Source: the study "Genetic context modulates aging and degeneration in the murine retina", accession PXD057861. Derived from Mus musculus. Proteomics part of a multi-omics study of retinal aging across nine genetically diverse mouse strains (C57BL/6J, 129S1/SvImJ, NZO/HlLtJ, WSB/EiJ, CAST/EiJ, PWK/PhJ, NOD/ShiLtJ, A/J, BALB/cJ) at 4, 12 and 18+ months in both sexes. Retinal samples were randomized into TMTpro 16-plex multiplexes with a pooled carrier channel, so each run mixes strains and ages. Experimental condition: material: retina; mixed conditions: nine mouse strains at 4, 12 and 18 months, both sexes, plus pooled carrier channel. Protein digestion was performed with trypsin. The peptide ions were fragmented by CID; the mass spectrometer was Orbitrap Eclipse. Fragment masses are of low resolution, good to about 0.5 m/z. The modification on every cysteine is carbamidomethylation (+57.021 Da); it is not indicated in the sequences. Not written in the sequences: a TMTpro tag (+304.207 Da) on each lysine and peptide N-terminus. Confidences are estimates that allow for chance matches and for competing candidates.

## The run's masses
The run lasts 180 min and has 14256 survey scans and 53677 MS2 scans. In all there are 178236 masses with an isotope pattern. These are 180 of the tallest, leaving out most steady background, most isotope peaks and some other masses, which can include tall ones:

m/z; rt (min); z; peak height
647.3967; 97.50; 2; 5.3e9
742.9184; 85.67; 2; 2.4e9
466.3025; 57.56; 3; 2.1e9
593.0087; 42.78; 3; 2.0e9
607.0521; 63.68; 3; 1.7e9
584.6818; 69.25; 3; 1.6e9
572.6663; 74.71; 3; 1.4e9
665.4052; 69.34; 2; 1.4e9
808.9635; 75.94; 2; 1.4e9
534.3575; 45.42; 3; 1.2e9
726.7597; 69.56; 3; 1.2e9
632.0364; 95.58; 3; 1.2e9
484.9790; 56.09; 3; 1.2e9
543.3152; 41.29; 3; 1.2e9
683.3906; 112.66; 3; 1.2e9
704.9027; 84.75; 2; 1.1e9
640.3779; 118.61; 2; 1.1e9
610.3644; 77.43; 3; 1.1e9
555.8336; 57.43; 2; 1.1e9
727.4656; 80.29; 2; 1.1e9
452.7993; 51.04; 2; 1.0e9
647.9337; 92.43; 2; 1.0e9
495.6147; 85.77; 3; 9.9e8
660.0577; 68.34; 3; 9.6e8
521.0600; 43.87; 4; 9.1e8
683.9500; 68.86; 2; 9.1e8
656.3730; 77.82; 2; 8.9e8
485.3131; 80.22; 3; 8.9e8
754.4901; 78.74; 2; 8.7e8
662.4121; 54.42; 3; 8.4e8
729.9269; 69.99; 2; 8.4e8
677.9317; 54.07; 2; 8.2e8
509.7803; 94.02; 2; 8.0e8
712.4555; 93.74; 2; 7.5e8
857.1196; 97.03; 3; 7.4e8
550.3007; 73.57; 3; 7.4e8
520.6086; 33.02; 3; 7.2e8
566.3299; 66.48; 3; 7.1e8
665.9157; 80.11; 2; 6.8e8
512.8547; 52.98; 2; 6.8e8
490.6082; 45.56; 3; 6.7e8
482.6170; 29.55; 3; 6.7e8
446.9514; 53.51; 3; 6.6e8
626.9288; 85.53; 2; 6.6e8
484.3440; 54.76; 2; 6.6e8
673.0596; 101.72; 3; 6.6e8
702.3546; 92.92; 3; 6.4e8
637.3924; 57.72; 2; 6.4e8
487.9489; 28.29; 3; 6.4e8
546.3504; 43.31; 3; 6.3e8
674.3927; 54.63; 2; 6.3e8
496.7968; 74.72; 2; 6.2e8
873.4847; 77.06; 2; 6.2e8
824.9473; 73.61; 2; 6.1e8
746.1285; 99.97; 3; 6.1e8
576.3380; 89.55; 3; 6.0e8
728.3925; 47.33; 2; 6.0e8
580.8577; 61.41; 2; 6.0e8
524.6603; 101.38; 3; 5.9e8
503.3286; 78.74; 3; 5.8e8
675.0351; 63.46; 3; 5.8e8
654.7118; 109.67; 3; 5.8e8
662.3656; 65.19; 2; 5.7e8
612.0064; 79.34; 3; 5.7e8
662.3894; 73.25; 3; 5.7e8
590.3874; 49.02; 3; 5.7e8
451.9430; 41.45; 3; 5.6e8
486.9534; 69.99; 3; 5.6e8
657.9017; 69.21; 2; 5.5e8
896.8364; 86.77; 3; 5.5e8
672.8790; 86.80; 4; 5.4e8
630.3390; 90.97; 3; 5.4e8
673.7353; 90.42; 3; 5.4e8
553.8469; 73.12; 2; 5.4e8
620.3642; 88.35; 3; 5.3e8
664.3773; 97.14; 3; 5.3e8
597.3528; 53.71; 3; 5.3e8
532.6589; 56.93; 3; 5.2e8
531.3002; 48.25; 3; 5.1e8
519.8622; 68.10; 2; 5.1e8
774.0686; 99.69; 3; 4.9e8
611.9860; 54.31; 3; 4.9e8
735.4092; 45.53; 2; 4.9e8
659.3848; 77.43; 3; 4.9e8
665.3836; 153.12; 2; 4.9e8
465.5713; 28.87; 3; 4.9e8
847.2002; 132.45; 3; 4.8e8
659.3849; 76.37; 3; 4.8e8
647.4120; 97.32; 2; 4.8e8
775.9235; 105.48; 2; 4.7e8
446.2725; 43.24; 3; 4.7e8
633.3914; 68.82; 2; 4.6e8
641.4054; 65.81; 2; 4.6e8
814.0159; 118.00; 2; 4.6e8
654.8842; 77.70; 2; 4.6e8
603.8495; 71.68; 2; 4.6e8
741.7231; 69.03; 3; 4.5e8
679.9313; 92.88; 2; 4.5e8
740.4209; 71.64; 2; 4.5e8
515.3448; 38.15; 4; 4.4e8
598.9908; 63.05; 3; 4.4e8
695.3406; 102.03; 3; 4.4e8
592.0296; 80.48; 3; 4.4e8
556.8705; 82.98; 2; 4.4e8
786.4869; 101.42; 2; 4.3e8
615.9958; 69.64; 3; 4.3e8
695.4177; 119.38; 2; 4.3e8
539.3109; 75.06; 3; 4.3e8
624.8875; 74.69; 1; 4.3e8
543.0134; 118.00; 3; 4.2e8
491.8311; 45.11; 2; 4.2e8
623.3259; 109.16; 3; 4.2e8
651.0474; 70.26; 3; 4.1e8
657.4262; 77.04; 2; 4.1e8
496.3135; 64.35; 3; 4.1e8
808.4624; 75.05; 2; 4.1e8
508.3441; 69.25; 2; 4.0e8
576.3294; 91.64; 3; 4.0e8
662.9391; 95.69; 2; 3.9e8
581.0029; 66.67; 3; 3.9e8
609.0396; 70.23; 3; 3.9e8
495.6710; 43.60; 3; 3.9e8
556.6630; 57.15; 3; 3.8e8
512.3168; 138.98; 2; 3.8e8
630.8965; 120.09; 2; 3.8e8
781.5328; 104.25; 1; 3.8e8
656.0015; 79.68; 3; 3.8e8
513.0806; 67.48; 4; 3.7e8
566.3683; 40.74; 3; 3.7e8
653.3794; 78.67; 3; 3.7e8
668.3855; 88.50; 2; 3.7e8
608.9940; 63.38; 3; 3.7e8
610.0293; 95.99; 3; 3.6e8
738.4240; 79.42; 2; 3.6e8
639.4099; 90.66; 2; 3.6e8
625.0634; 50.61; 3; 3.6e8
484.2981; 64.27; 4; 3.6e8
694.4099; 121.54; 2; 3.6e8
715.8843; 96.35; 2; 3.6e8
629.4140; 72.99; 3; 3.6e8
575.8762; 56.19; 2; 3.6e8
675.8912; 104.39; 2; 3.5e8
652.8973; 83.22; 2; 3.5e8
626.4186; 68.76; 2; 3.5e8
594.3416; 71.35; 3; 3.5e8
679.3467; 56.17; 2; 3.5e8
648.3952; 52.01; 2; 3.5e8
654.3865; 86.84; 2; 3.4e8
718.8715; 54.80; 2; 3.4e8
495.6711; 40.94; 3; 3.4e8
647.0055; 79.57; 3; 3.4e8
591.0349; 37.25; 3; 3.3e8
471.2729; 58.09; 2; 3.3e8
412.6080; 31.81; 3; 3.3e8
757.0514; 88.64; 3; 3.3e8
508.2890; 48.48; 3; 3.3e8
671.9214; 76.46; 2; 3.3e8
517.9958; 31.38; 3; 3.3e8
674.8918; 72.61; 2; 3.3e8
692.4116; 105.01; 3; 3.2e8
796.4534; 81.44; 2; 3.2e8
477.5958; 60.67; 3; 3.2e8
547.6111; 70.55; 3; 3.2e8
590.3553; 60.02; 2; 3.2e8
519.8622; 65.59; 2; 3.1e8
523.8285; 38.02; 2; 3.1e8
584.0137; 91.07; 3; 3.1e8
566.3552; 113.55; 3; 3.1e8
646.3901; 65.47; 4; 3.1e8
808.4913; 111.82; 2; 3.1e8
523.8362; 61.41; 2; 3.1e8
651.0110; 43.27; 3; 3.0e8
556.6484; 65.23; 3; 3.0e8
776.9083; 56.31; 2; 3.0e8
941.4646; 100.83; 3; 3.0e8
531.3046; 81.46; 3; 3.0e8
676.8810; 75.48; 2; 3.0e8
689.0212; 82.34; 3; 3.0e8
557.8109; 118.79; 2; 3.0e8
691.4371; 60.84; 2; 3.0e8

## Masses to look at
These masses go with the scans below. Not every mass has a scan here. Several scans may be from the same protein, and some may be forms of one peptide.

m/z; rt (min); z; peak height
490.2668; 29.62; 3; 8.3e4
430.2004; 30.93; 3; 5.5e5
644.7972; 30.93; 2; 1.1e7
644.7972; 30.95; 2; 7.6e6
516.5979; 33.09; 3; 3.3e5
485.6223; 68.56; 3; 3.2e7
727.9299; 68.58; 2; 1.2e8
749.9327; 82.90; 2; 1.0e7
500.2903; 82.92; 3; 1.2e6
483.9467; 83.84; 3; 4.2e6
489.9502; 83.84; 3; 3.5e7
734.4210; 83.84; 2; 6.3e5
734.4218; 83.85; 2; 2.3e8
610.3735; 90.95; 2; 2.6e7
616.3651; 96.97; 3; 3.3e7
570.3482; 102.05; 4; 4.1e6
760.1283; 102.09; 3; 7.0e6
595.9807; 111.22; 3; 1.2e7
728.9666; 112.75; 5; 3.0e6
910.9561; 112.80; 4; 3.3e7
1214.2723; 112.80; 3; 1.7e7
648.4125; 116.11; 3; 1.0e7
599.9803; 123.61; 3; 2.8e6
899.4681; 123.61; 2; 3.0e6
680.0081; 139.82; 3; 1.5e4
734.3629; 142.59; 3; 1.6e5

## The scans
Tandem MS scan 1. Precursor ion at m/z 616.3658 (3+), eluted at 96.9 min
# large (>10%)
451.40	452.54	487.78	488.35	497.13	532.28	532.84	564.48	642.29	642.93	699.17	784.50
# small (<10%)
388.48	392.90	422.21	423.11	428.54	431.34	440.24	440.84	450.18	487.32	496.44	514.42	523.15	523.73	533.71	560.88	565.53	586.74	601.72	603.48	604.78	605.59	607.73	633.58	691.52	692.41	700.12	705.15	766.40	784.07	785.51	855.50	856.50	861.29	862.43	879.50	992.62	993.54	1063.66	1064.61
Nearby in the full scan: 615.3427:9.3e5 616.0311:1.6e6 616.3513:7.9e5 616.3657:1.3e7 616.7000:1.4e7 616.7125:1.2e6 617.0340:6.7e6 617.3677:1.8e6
Fragment matches: y1 451.40, y2 564.48, y4 784.50, y4++ 392.90, y5 855.50, b4 691.52, b6 879.50, b7 992.62, b7++ 497.13, b8 1063.66, b8++ 532.28, b10++ 642.29, b11++ 699.17, y3-H2O 603.48, b7-H2O++ 487.78, b10-H2O++ 633.58, y1 M+1 452.54, y2 M+1 565.53, b4 M+1 692.41, y4 M+1 785.51, y5 M+1 856.50, b7 M+1 993.54, b8 M+1 1064.61
Best hit: GSLESTLAYGLK
Posterior probability: 99%
Protein: Peripherin-2 (Prph2, P15499)

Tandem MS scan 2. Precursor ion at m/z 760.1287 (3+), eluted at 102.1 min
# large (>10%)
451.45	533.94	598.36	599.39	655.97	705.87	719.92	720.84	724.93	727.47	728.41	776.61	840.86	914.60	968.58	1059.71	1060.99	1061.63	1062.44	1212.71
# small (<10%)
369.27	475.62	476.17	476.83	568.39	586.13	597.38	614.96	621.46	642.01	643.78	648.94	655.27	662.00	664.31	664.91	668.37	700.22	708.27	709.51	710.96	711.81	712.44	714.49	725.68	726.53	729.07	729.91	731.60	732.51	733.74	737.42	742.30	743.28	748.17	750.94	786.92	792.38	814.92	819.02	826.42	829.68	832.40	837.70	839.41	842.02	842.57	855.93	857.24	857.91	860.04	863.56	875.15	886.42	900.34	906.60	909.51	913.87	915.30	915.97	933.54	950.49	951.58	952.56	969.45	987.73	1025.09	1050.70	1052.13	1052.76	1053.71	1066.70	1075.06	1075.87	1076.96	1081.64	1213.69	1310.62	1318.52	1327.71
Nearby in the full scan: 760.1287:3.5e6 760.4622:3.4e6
Fragment matches: y1 451.45, y2 598.36, y3 727.47, y5 968.58, y6 1081.64, y7 1212.71, y8 1327.71, y8++ 664.31, b4 1066.70, b4++ 533.94, b5++ 599.39, b6++ 655.97, b7++ 719.92, b8++ 776.61, b9++ 840.86, b10++ 914.60, b3 or y5-NH3 951.58, y3 M+1 728.41, y5 M+1 969.45, y7 M+1 1213.69
Best hit: KTIDMLQIEFK
Posterior probability: 99%
Protein: Peripherin-2 (Prph2, P15499)

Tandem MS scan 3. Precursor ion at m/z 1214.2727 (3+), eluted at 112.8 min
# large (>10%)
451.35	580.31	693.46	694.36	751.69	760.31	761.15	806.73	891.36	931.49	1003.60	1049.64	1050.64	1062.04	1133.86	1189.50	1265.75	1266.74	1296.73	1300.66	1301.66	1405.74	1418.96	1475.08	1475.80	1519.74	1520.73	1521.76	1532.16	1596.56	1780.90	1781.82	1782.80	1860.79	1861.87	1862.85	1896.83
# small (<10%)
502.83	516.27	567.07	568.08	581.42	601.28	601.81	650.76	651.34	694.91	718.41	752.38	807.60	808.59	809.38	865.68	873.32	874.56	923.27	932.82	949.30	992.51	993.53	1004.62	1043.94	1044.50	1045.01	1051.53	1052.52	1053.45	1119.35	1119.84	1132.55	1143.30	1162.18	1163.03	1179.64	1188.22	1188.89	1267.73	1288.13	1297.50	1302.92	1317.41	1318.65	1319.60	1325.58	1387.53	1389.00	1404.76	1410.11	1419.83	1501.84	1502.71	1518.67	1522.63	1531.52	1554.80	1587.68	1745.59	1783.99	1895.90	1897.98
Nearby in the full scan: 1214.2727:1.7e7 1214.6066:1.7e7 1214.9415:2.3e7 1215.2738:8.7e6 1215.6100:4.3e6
Fragment matches: y1 451.35, y2 580.31, y3 693.46, y4 806.73, y5 992.51, y6 1049.64, y8 1265.75, y10 1554.80, y12 1780.90, y12++ 891.36, y13 1895.90, y17++ 1162.18, y20++ 1319.60, b3 718.41, b6 1003.60, b7 1132.55, b7++ 567.07, b10 1405.74, b11 1519.74, b11++ 760.31, b14 1860.79, b16++ 1043.94, b20++ 1296.73, b21++ 1325.58, b23++ 1475.08, b24++ 1531.52, b9-H2O 1300.66, b11-H2O 1501.84, b18-H2O++ 1179.64, y15-H2O++ or y25-H2O+++ 1052.52, y4 M+1 807.60, b6 M+1 1004.62, y6 M+1 1050.64, y8 M+1 1266.74, b11-H2O M+1 1502.71, y12 M+1 1781.82
Best hit: YLHTALESVSNPEDPECESEGWLLEK
Posterior probability: 99%
Protein: Peripherin-2 (Prph2, P15499)

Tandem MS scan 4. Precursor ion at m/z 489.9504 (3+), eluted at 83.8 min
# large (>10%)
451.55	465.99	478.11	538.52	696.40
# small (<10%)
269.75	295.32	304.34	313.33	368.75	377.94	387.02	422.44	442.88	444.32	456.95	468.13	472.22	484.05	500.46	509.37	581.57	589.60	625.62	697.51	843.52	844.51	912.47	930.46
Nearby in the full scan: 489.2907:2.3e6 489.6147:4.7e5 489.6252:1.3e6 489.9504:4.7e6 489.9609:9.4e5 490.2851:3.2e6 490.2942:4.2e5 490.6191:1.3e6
Fragment matches: y1 451.55, y2 538.52, y2++ 269.75, y3 625.62, y3++ 313.33, y4++ 387.02, y5++ 444.32, b2 581.57, b3 696.40, b4 843.52, b4++ 422.44, b5++ 465.99, b6++ 509.37, y4-H2O++ 377.94, b5-H2O++ 456.95, b6-H2O++ 500.46, b3 M+1 697.51, b4 M+1 844.51
Best hit: YLDFSSK
Posterior probability: 99%
Protein: Peripherin-2 (Prph2, P15499)

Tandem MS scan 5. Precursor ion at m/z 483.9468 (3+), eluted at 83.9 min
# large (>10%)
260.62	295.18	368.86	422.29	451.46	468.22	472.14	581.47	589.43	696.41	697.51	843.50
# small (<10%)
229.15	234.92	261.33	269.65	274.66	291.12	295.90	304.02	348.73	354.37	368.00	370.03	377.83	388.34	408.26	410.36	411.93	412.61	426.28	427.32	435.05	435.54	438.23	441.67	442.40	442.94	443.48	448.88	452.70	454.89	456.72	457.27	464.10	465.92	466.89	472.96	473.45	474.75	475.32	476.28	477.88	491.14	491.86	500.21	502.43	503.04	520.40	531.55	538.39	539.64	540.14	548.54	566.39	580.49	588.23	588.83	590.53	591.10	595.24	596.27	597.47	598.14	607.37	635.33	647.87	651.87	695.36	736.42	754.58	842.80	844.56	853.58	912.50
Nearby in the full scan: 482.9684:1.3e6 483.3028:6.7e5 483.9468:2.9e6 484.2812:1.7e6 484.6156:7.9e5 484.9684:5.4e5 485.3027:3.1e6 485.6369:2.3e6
Compared with scan 4, this peptide measures about 18.01 Da lighter. Shared peaks include that scan's b2, b3, b4, b4++, y1 and y2. Moved by the same mass, divided by the ion's charge: scan 4's b5++ to 456.72, b6++ to 500.21, y3 to 607.37, y4++ to 377.83.
Fragment matches: y1 451.46, y2 538.39, y3 607.37, y4 754.58, y4++ 377.83, b1 468.22, b2 581.47, b3 696.41, b3++ 348.73, b4 843.50, b4++ 422.29, b5++ 456.72, b6++ 500.21, y2-H2O 520.40, y3-H2O 589.43, y4-H2O 736.42, y4-H2O++ 368.86, y5-H2O++ 426.28, precursor-H2O+++ 477.88, y3-H2O M+1 590.53, b3 M+1 697.51, b4 M+1 844.56
Best hit: YLDFS(-h2o)SK
Posterior probability: 80%
Close rivals: YLDFSS(-h2o)K, 10%
These differ only in where the modification sits.
Protein: Peripherin-2 (Prph2, P15499)

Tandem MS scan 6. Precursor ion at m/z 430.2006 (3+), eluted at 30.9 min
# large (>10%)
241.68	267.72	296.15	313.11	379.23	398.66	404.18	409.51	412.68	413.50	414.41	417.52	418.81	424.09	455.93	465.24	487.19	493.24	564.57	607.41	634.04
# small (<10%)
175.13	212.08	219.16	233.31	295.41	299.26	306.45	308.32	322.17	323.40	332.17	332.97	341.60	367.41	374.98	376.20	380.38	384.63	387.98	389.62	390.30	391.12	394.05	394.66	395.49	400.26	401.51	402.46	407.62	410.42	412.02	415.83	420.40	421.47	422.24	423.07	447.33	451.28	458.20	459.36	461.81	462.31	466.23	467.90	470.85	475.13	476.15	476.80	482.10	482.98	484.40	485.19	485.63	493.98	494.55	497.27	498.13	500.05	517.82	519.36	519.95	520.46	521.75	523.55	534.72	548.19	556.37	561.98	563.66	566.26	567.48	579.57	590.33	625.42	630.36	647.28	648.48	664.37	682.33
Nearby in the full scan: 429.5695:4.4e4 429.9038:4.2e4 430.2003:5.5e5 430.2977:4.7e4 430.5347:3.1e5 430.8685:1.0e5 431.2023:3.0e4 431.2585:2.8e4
Fragment matches: y1 175.13, y2 322.17, y3 379.23, y4 493.24, y5 607.41, y6 664.37, y7++ 412.68, b1 465.24, b3 682.33, b4++ 398.66, b5++ 455.93, b6++ 484.40, precursor-H2O+++ 424.09, y3 M+1 380.38, b1 M+1 466.23
Best hit: CCGNNGFR
Posterior probability: 99%
Protein: Peripherin-2 (Prph2, P15499)

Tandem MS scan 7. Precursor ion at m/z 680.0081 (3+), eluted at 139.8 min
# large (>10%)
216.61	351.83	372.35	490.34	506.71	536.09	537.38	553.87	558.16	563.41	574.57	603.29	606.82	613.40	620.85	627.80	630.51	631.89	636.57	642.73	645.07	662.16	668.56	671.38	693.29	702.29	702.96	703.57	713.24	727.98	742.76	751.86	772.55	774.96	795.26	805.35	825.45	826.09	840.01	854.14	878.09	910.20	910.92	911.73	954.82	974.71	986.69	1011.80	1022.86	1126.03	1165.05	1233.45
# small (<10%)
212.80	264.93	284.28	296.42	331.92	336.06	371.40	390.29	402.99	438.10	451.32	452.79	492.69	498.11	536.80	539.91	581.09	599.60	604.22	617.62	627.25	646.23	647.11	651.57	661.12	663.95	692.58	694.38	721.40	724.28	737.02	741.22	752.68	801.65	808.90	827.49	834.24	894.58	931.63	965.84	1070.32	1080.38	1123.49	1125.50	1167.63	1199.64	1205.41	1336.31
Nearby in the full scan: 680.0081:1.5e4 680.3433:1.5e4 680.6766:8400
Fragment matches: y5 536.09, y8 805.35, y10 1125.50, b2 490.34, b8 1233.45, b11++ 751.86, b12++ 825.45, b13++ 854.14, b14++ 910.92, b4 or b10++ 702.29
Best hit: ANPDPNCCLGVFGLSL
Posterior probability: 90%
Protein: Transformer-2 protein homolog beta (Tra2b, P62996)

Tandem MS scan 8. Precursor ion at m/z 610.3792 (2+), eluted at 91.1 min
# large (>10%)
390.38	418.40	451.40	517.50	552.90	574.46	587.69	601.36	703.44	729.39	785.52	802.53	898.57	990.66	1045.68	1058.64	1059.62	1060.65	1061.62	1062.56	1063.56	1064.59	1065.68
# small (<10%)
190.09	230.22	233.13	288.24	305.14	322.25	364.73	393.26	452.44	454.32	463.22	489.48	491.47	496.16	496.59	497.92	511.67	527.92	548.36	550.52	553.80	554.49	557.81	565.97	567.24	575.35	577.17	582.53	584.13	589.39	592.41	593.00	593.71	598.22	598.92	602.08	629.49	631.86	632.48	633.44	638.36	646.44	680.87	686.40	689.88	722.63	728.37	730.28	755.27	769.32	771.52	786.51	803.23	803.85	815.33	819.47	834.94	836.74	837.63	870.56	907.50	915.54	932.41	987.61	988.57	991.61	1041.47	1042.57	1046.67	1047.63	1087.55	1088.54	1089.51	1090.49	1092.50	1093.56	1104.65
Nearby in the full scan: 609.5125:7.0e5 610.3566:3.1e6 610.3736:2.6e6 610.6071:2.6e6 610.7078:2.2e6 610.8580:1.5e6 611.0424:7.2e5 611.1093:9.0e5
Fragment matches: y2 322.25, y6 646.44, y7 703.44, y8 802.53, b1 418.40, b2 517.50, b3 574.46, b6 785.52, b7 898.57, b8 1045.68, y7-NH3 686.40, a1 390.38, a2 489.48, precursor-H2O++ 601.36, b3 M+1 575.35, b6 M+1 786.51, b8 M+1 1046.67
Best hit: LVGPGGIFR
Posterior probability: 99%
Protein: Cadherin-related family member 1 (Cdhr1, Q8VHP6)

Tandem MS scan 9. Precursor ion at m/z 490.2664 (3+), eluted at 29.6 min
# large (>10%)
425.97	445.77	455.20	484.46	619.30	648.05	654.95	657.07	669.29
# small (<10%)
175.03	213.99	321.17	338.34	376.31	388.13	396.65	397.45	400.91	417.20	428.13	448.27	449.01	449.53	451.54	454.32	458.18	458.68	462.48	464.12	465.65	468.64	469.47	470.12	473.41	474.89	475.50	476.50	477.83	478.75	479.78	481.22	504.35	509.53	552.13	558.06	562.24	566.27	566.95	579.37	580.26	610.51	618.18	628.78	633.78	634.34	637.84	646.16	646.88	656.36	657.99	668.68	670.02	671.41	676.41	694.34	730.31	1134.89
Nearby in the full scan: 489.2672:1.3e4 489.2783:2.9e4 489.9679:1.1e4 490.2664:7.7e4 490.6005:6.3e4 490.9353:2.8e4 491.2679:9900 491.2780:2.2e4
Fragment matches: y1 175.03, y2 338.34, y4 579.37, y5 694.34, y6++ 425.97, b1 376.31, b3 619.30, b4++ 388.13, b5++ 445.77, b7++ 566.27, b8++ 648.05, precursor-H2O+++ 484.46, y4 M+1 580.26
Best hit: AQDRDQIYR
Posterior probability: 99%
Protein: Transformer-2 protein homolog beta (Tra2b, P62996)

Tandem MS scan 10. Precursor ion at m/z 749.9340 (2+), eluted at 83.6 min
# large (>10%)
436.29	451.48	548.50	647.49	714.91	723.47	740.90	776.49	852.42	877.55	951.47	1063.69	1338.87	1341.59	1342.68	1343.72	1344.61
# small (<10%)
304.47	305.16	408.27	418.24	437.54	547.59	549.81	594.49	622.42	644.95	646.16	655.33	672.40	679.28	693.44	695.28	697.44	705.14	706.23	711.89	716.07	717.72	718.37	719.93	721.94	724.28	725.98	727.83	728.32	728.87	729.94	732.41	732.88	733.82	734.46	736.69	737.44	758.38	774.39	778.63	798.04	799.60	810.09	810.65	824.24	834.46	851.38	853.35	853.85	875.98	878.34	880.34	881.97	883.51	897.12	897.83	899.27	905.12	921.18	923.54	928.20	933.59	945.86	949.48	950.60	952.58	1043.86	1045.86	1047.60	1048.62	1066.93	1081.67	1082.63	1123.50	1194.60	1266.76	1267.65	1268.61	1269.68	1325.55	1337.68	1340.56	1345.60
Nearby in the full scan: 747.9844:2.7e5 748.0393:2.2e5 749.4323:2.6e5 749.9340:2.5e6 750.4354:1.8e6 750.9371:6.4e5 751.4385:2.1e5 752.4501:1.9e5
Fragment matches: y1 451.48, y2 548.50, y3 647.49, y4 776.49, y5 877.55, y6 1063.69, b1 436.29, b2 622.42, b3 723.47, b4 852.42, b5 951.47, b6 1048.62, b4-H2O 834.46, a1 408.27, a2 594.49, a5 923.54, precursor-H2O++ 740.90, b3 M+1 724.28, b4 M+1 853.35, b5 M+1 952.58
Best hit: MWTEVPK
Posterior probability: 99%
Protein: Small nuclear ribonucleoprotein Sm D2 (Snrpd2, P62317)

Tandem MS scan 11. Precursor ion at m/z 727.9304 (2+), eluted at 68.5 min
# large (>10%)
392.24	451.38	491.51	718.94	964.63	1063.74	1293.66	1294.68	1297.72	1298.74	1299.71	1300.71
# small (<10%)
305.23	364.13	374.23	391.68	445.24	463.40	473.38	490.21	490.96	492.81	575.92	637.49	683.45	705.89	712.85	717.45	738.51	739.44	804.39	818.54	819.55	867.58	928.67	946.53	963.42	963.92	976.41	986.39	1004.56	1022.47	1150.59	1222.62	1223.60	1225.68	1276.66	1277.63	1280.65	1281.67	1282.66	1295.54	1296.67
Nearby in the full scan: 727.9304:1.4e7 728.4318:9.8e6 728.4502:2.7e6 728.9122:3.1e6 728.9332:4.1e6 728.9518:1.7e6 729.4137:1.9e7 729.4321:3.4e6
Fragment matches: y1 451.38, y2 637.49, y3 738.51, y4 867.58, y5 964.63, y6 1063.74, b1 392.24, b2 491.51, b4 717.45, b5 818.54, b6 1004.56, y5-H2O 946.53, b2-H2O 473.38, a2 463.40, precursor-H2O++ 718.94, y3 M+1 739.44, b5 M+1 819.55
Best hit: SVPETWK
Posterior probability: 99%
Protein: Peripherin-2 (Prph2, P15499)

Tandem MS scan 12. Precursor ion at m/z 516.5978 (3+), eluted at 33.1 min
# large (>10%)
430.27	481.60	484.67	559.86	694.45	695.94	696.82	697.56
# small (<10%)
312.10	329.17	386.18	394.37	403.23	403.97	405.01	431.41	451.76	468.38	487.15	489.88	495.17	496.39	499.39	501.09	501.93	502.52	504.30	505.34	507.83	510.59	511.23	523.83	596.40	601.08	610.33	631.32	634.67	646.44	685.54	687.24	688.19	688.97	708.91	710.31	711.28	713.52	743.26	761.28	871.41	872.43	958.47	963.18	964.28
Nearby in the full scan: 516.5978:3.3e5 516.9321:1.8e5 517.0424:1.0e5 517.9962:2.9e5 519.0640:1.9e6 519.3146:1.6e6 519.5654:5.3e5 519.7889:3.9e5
Fragment matches: y4 430.27, y6 646.44, b1 468.38, b4++ 451.76, b5++ 502.52, b6++ 559.86, b7++ 610.33, y4 M+1 431.41
Best hit: YYRDTDTPGR
Posterior probability: 99%
Protein: Peripherin-2 (Prph2, P15499)

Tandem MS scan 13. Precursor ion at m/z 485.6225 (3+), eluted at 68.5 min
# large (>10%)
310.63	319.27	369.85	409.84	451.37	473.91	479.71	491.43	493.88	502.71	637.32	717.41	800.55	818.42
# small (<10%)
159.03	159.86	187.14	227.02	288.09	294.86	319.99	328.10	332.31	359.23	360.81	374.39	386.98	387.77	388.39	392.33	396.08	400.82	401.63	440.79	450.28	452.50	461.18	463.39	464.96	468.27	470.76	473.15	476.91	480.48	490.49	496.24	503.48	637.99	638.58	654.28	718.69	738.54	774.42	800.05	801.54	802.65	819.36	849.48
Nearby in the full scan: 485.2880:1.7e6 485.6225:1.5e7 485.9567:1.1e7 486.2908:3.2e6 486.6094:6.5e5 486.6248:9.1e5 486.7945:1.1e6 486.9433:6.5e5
The same neutral mass as scan 11, at another charge and at about the same time. Recurring here: that scan's b1, b2, b4, b5, y1, y2 and y3.
Fragment matches: y1 451.37, y2 637.32, y2++ 319.27, y3 738.54, y3++ 369.85, b1 392.33, b2 491.43, b4 717.41, b4++ 359.23, b5 818.42, b5++ 409.84, b6++ 502.71, y4-H2O 849.48, y5-H2O++ 473.91, b5-H2O 800.55, b5-H2O++ 400.82, b6-H2O++ 493.88, a2 463.39, precursor-H2O+++ 479.71, imm W 159.03, y1 M+1 452.50, b5-H2O M+1 801.54, b5 M+1 819.36
Best hit: SVPETWK
Posterior probability: 98%
Protein: Peripherin-2 (Prph2, P15499)

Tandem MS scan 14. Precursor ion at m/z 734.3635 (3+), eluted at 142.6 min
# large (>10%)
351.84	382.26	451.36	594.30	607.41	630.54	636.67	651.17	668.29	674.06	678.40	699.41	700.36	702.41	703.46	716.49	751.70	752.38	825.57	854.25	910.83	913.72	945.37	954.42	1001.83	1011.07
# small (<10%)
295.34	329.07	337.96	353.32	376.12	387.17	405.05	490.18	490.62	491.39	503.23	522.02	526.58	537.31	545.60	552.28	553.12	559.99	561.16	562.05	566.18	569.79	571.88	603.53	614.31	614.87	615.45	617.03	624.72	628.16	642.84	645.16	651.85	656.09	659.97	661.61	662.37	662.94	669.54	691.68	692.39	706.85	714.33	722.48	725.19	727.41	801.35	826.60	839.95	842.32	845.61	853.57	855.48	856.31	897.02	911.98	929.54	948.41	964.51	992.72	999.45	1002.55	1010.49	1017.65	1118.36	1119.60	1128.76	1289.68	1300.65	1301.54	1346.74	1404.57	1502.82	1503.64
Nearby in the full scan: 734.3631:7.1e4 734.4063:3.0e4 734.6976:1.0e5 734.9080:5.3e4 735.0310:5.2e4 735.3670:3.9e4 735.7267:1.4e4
Compared with scan 7, the neutral mass is about 163.07 Da heavier. Shared peaks include that scan's b11++, b12++, b13++ and b14++. Shifted by that mass: scan 7's y5 to 699.41 (y6 here).
Fragment matches: y2 295.34, y3 382.26, y5 552.28, y6 699.41, y10 1128.76, b4++ 351.84, b9 1346.74, b9++ 674.06, b11 1502.82, b11++ 751.70, b12++ 825.57, b13++ 854.25, b14++ 910.83, b15++ 954.42, b15-H2O++ 945.37, b16-H2O++ 1001.83, b4 or b10++ 702.41, b6 or y16++ 913.72, y5 M+1 553.12, y6 M+1 700.36
Best hit: ANPDPNCCLGVFGLSLY
Posterior probability: 90%
Protein: Transformer-2 protein homolog beta (Tra2b, P62996)

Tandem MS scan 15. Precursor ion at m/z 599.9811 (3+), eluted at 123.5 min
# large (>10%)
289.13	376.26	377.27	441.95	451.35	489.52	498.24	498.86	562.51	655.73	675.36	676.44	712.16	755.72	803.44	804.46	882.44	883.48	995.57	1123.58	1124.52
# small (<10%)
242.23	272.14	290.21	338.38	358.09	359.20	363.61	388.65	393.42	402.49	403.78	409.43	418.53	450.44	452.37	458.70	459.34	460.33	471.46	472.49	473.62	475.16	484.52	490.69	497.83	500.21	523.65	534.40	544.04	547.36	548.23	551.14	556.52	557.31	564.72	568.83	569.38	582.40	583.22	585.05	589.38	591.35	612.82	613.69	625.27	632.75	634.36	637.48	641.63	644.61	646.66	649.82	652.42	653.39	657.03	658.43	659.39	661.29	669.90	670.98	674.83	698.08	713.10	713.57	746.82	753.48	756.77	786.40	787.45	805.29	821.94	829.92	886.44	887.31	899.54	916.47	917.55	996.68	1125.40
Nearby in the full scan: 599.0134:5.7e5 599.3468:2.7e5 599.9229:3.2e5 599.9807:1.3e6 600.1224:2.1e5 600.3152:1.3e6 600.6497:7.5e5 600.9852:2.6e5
Fragment matches: y2 289.13, y3 376.26, y5 675.36, y5++ 338.38, y6 803.44, y7 916.47, b3 753.48, b4 882.44, b4++ 441.95, b5 995.57, b5++ 498.24, b6 1123.58, b6++ 562.51, b7++ 655.73, b8++ 712.16, b9++ 755.72, y2-NH3 272.14, y3-NH3 359.20, b5-H2O++ or y4 489.52, y3 M+1 377.27, y5 M+1 676.44, y6 M+1 804.46, b4 M+1 883.48, b5 M+1 996.68
Best hit: DWFEIQWISNR
Posterior probability: 99%
Protein: Peripherin-2 (Prph2, P15499)

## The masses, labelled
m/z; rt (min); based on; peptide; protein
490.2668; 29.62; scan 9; AQDRDQIYR; Tra2b
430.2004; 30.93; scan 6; CCGNNGFR; Prph2
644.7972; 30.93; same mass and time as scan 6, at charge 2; CCGNNGFR; Prph2
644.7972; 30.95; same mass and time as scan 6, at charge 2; CCGNNGFR; Prph2
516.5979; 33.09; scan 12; YYRDTDTPGR; Prph2
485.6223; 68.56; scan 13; SVPETWK; Prph2
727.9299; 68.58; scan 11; SVPETWK; Prph2
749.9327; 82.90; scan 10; MWTEVPK; Snrpd2
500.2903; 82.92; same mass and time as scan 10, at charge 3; MWTEVPK; Snrpd2
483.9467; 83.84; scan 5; YLDFS(-h2o)SK (site uncertain); Prph2
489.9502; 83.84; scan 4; YLDFSSK; Prph2
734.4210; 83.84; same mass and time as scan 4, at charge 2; YLDFSSK; Prph2
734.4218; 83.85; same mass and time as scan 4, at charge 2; YLDFSSK; Prph2
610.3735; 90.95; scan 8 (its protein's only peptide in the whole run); LVGPGGIFR; Cdhr1 (rests on one peptide)
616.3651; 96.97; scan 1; GSLESTLAYGLK; Prph2
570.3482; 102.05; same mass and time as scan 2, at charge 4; KTIDMLQIEFK; Prph2
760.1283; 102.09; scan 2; KTIDMLQIEFK; Prph2
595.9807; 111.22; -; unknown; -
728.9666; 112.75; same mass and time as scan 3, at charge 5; YLHTALESVSNPEDPECESEGWLLEK; Prph2
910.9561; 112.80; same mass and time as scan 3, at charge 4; YLHTALESVSNPEDPECESEGWLLEK; Prph2
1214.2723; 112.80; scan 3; YLHTALESVSNPEDPECESEGWLLEK; Prph2
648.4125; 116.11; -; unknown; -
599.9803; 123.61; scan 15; DWFEIQWISNR; Prph2
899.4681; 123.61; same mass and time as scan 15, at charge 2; DWFEIQWISNR; Prph2
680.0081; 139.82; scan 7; ANPDPNCCLGVFGLSL; Tra2b
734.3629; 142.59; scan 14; ANPDPNCCLGVFGLSLY; Tra2b

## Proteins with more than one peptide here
- Scans 1, 2, 3, 4, 5, 6, 11, 12, 13 and 15: 8 peptides of Peripherin-2 (Prph2, P15499). These scans cover residues 124-135, 140-149, 154-190 and 285-317 of its 346 residues.
- Scans 7, 9 and 14: 3 peptides of Transformer-2 protein homolog beta (Tra2b, P62996). These scans cover residues 112-128 and 253-261 of its 288 residues.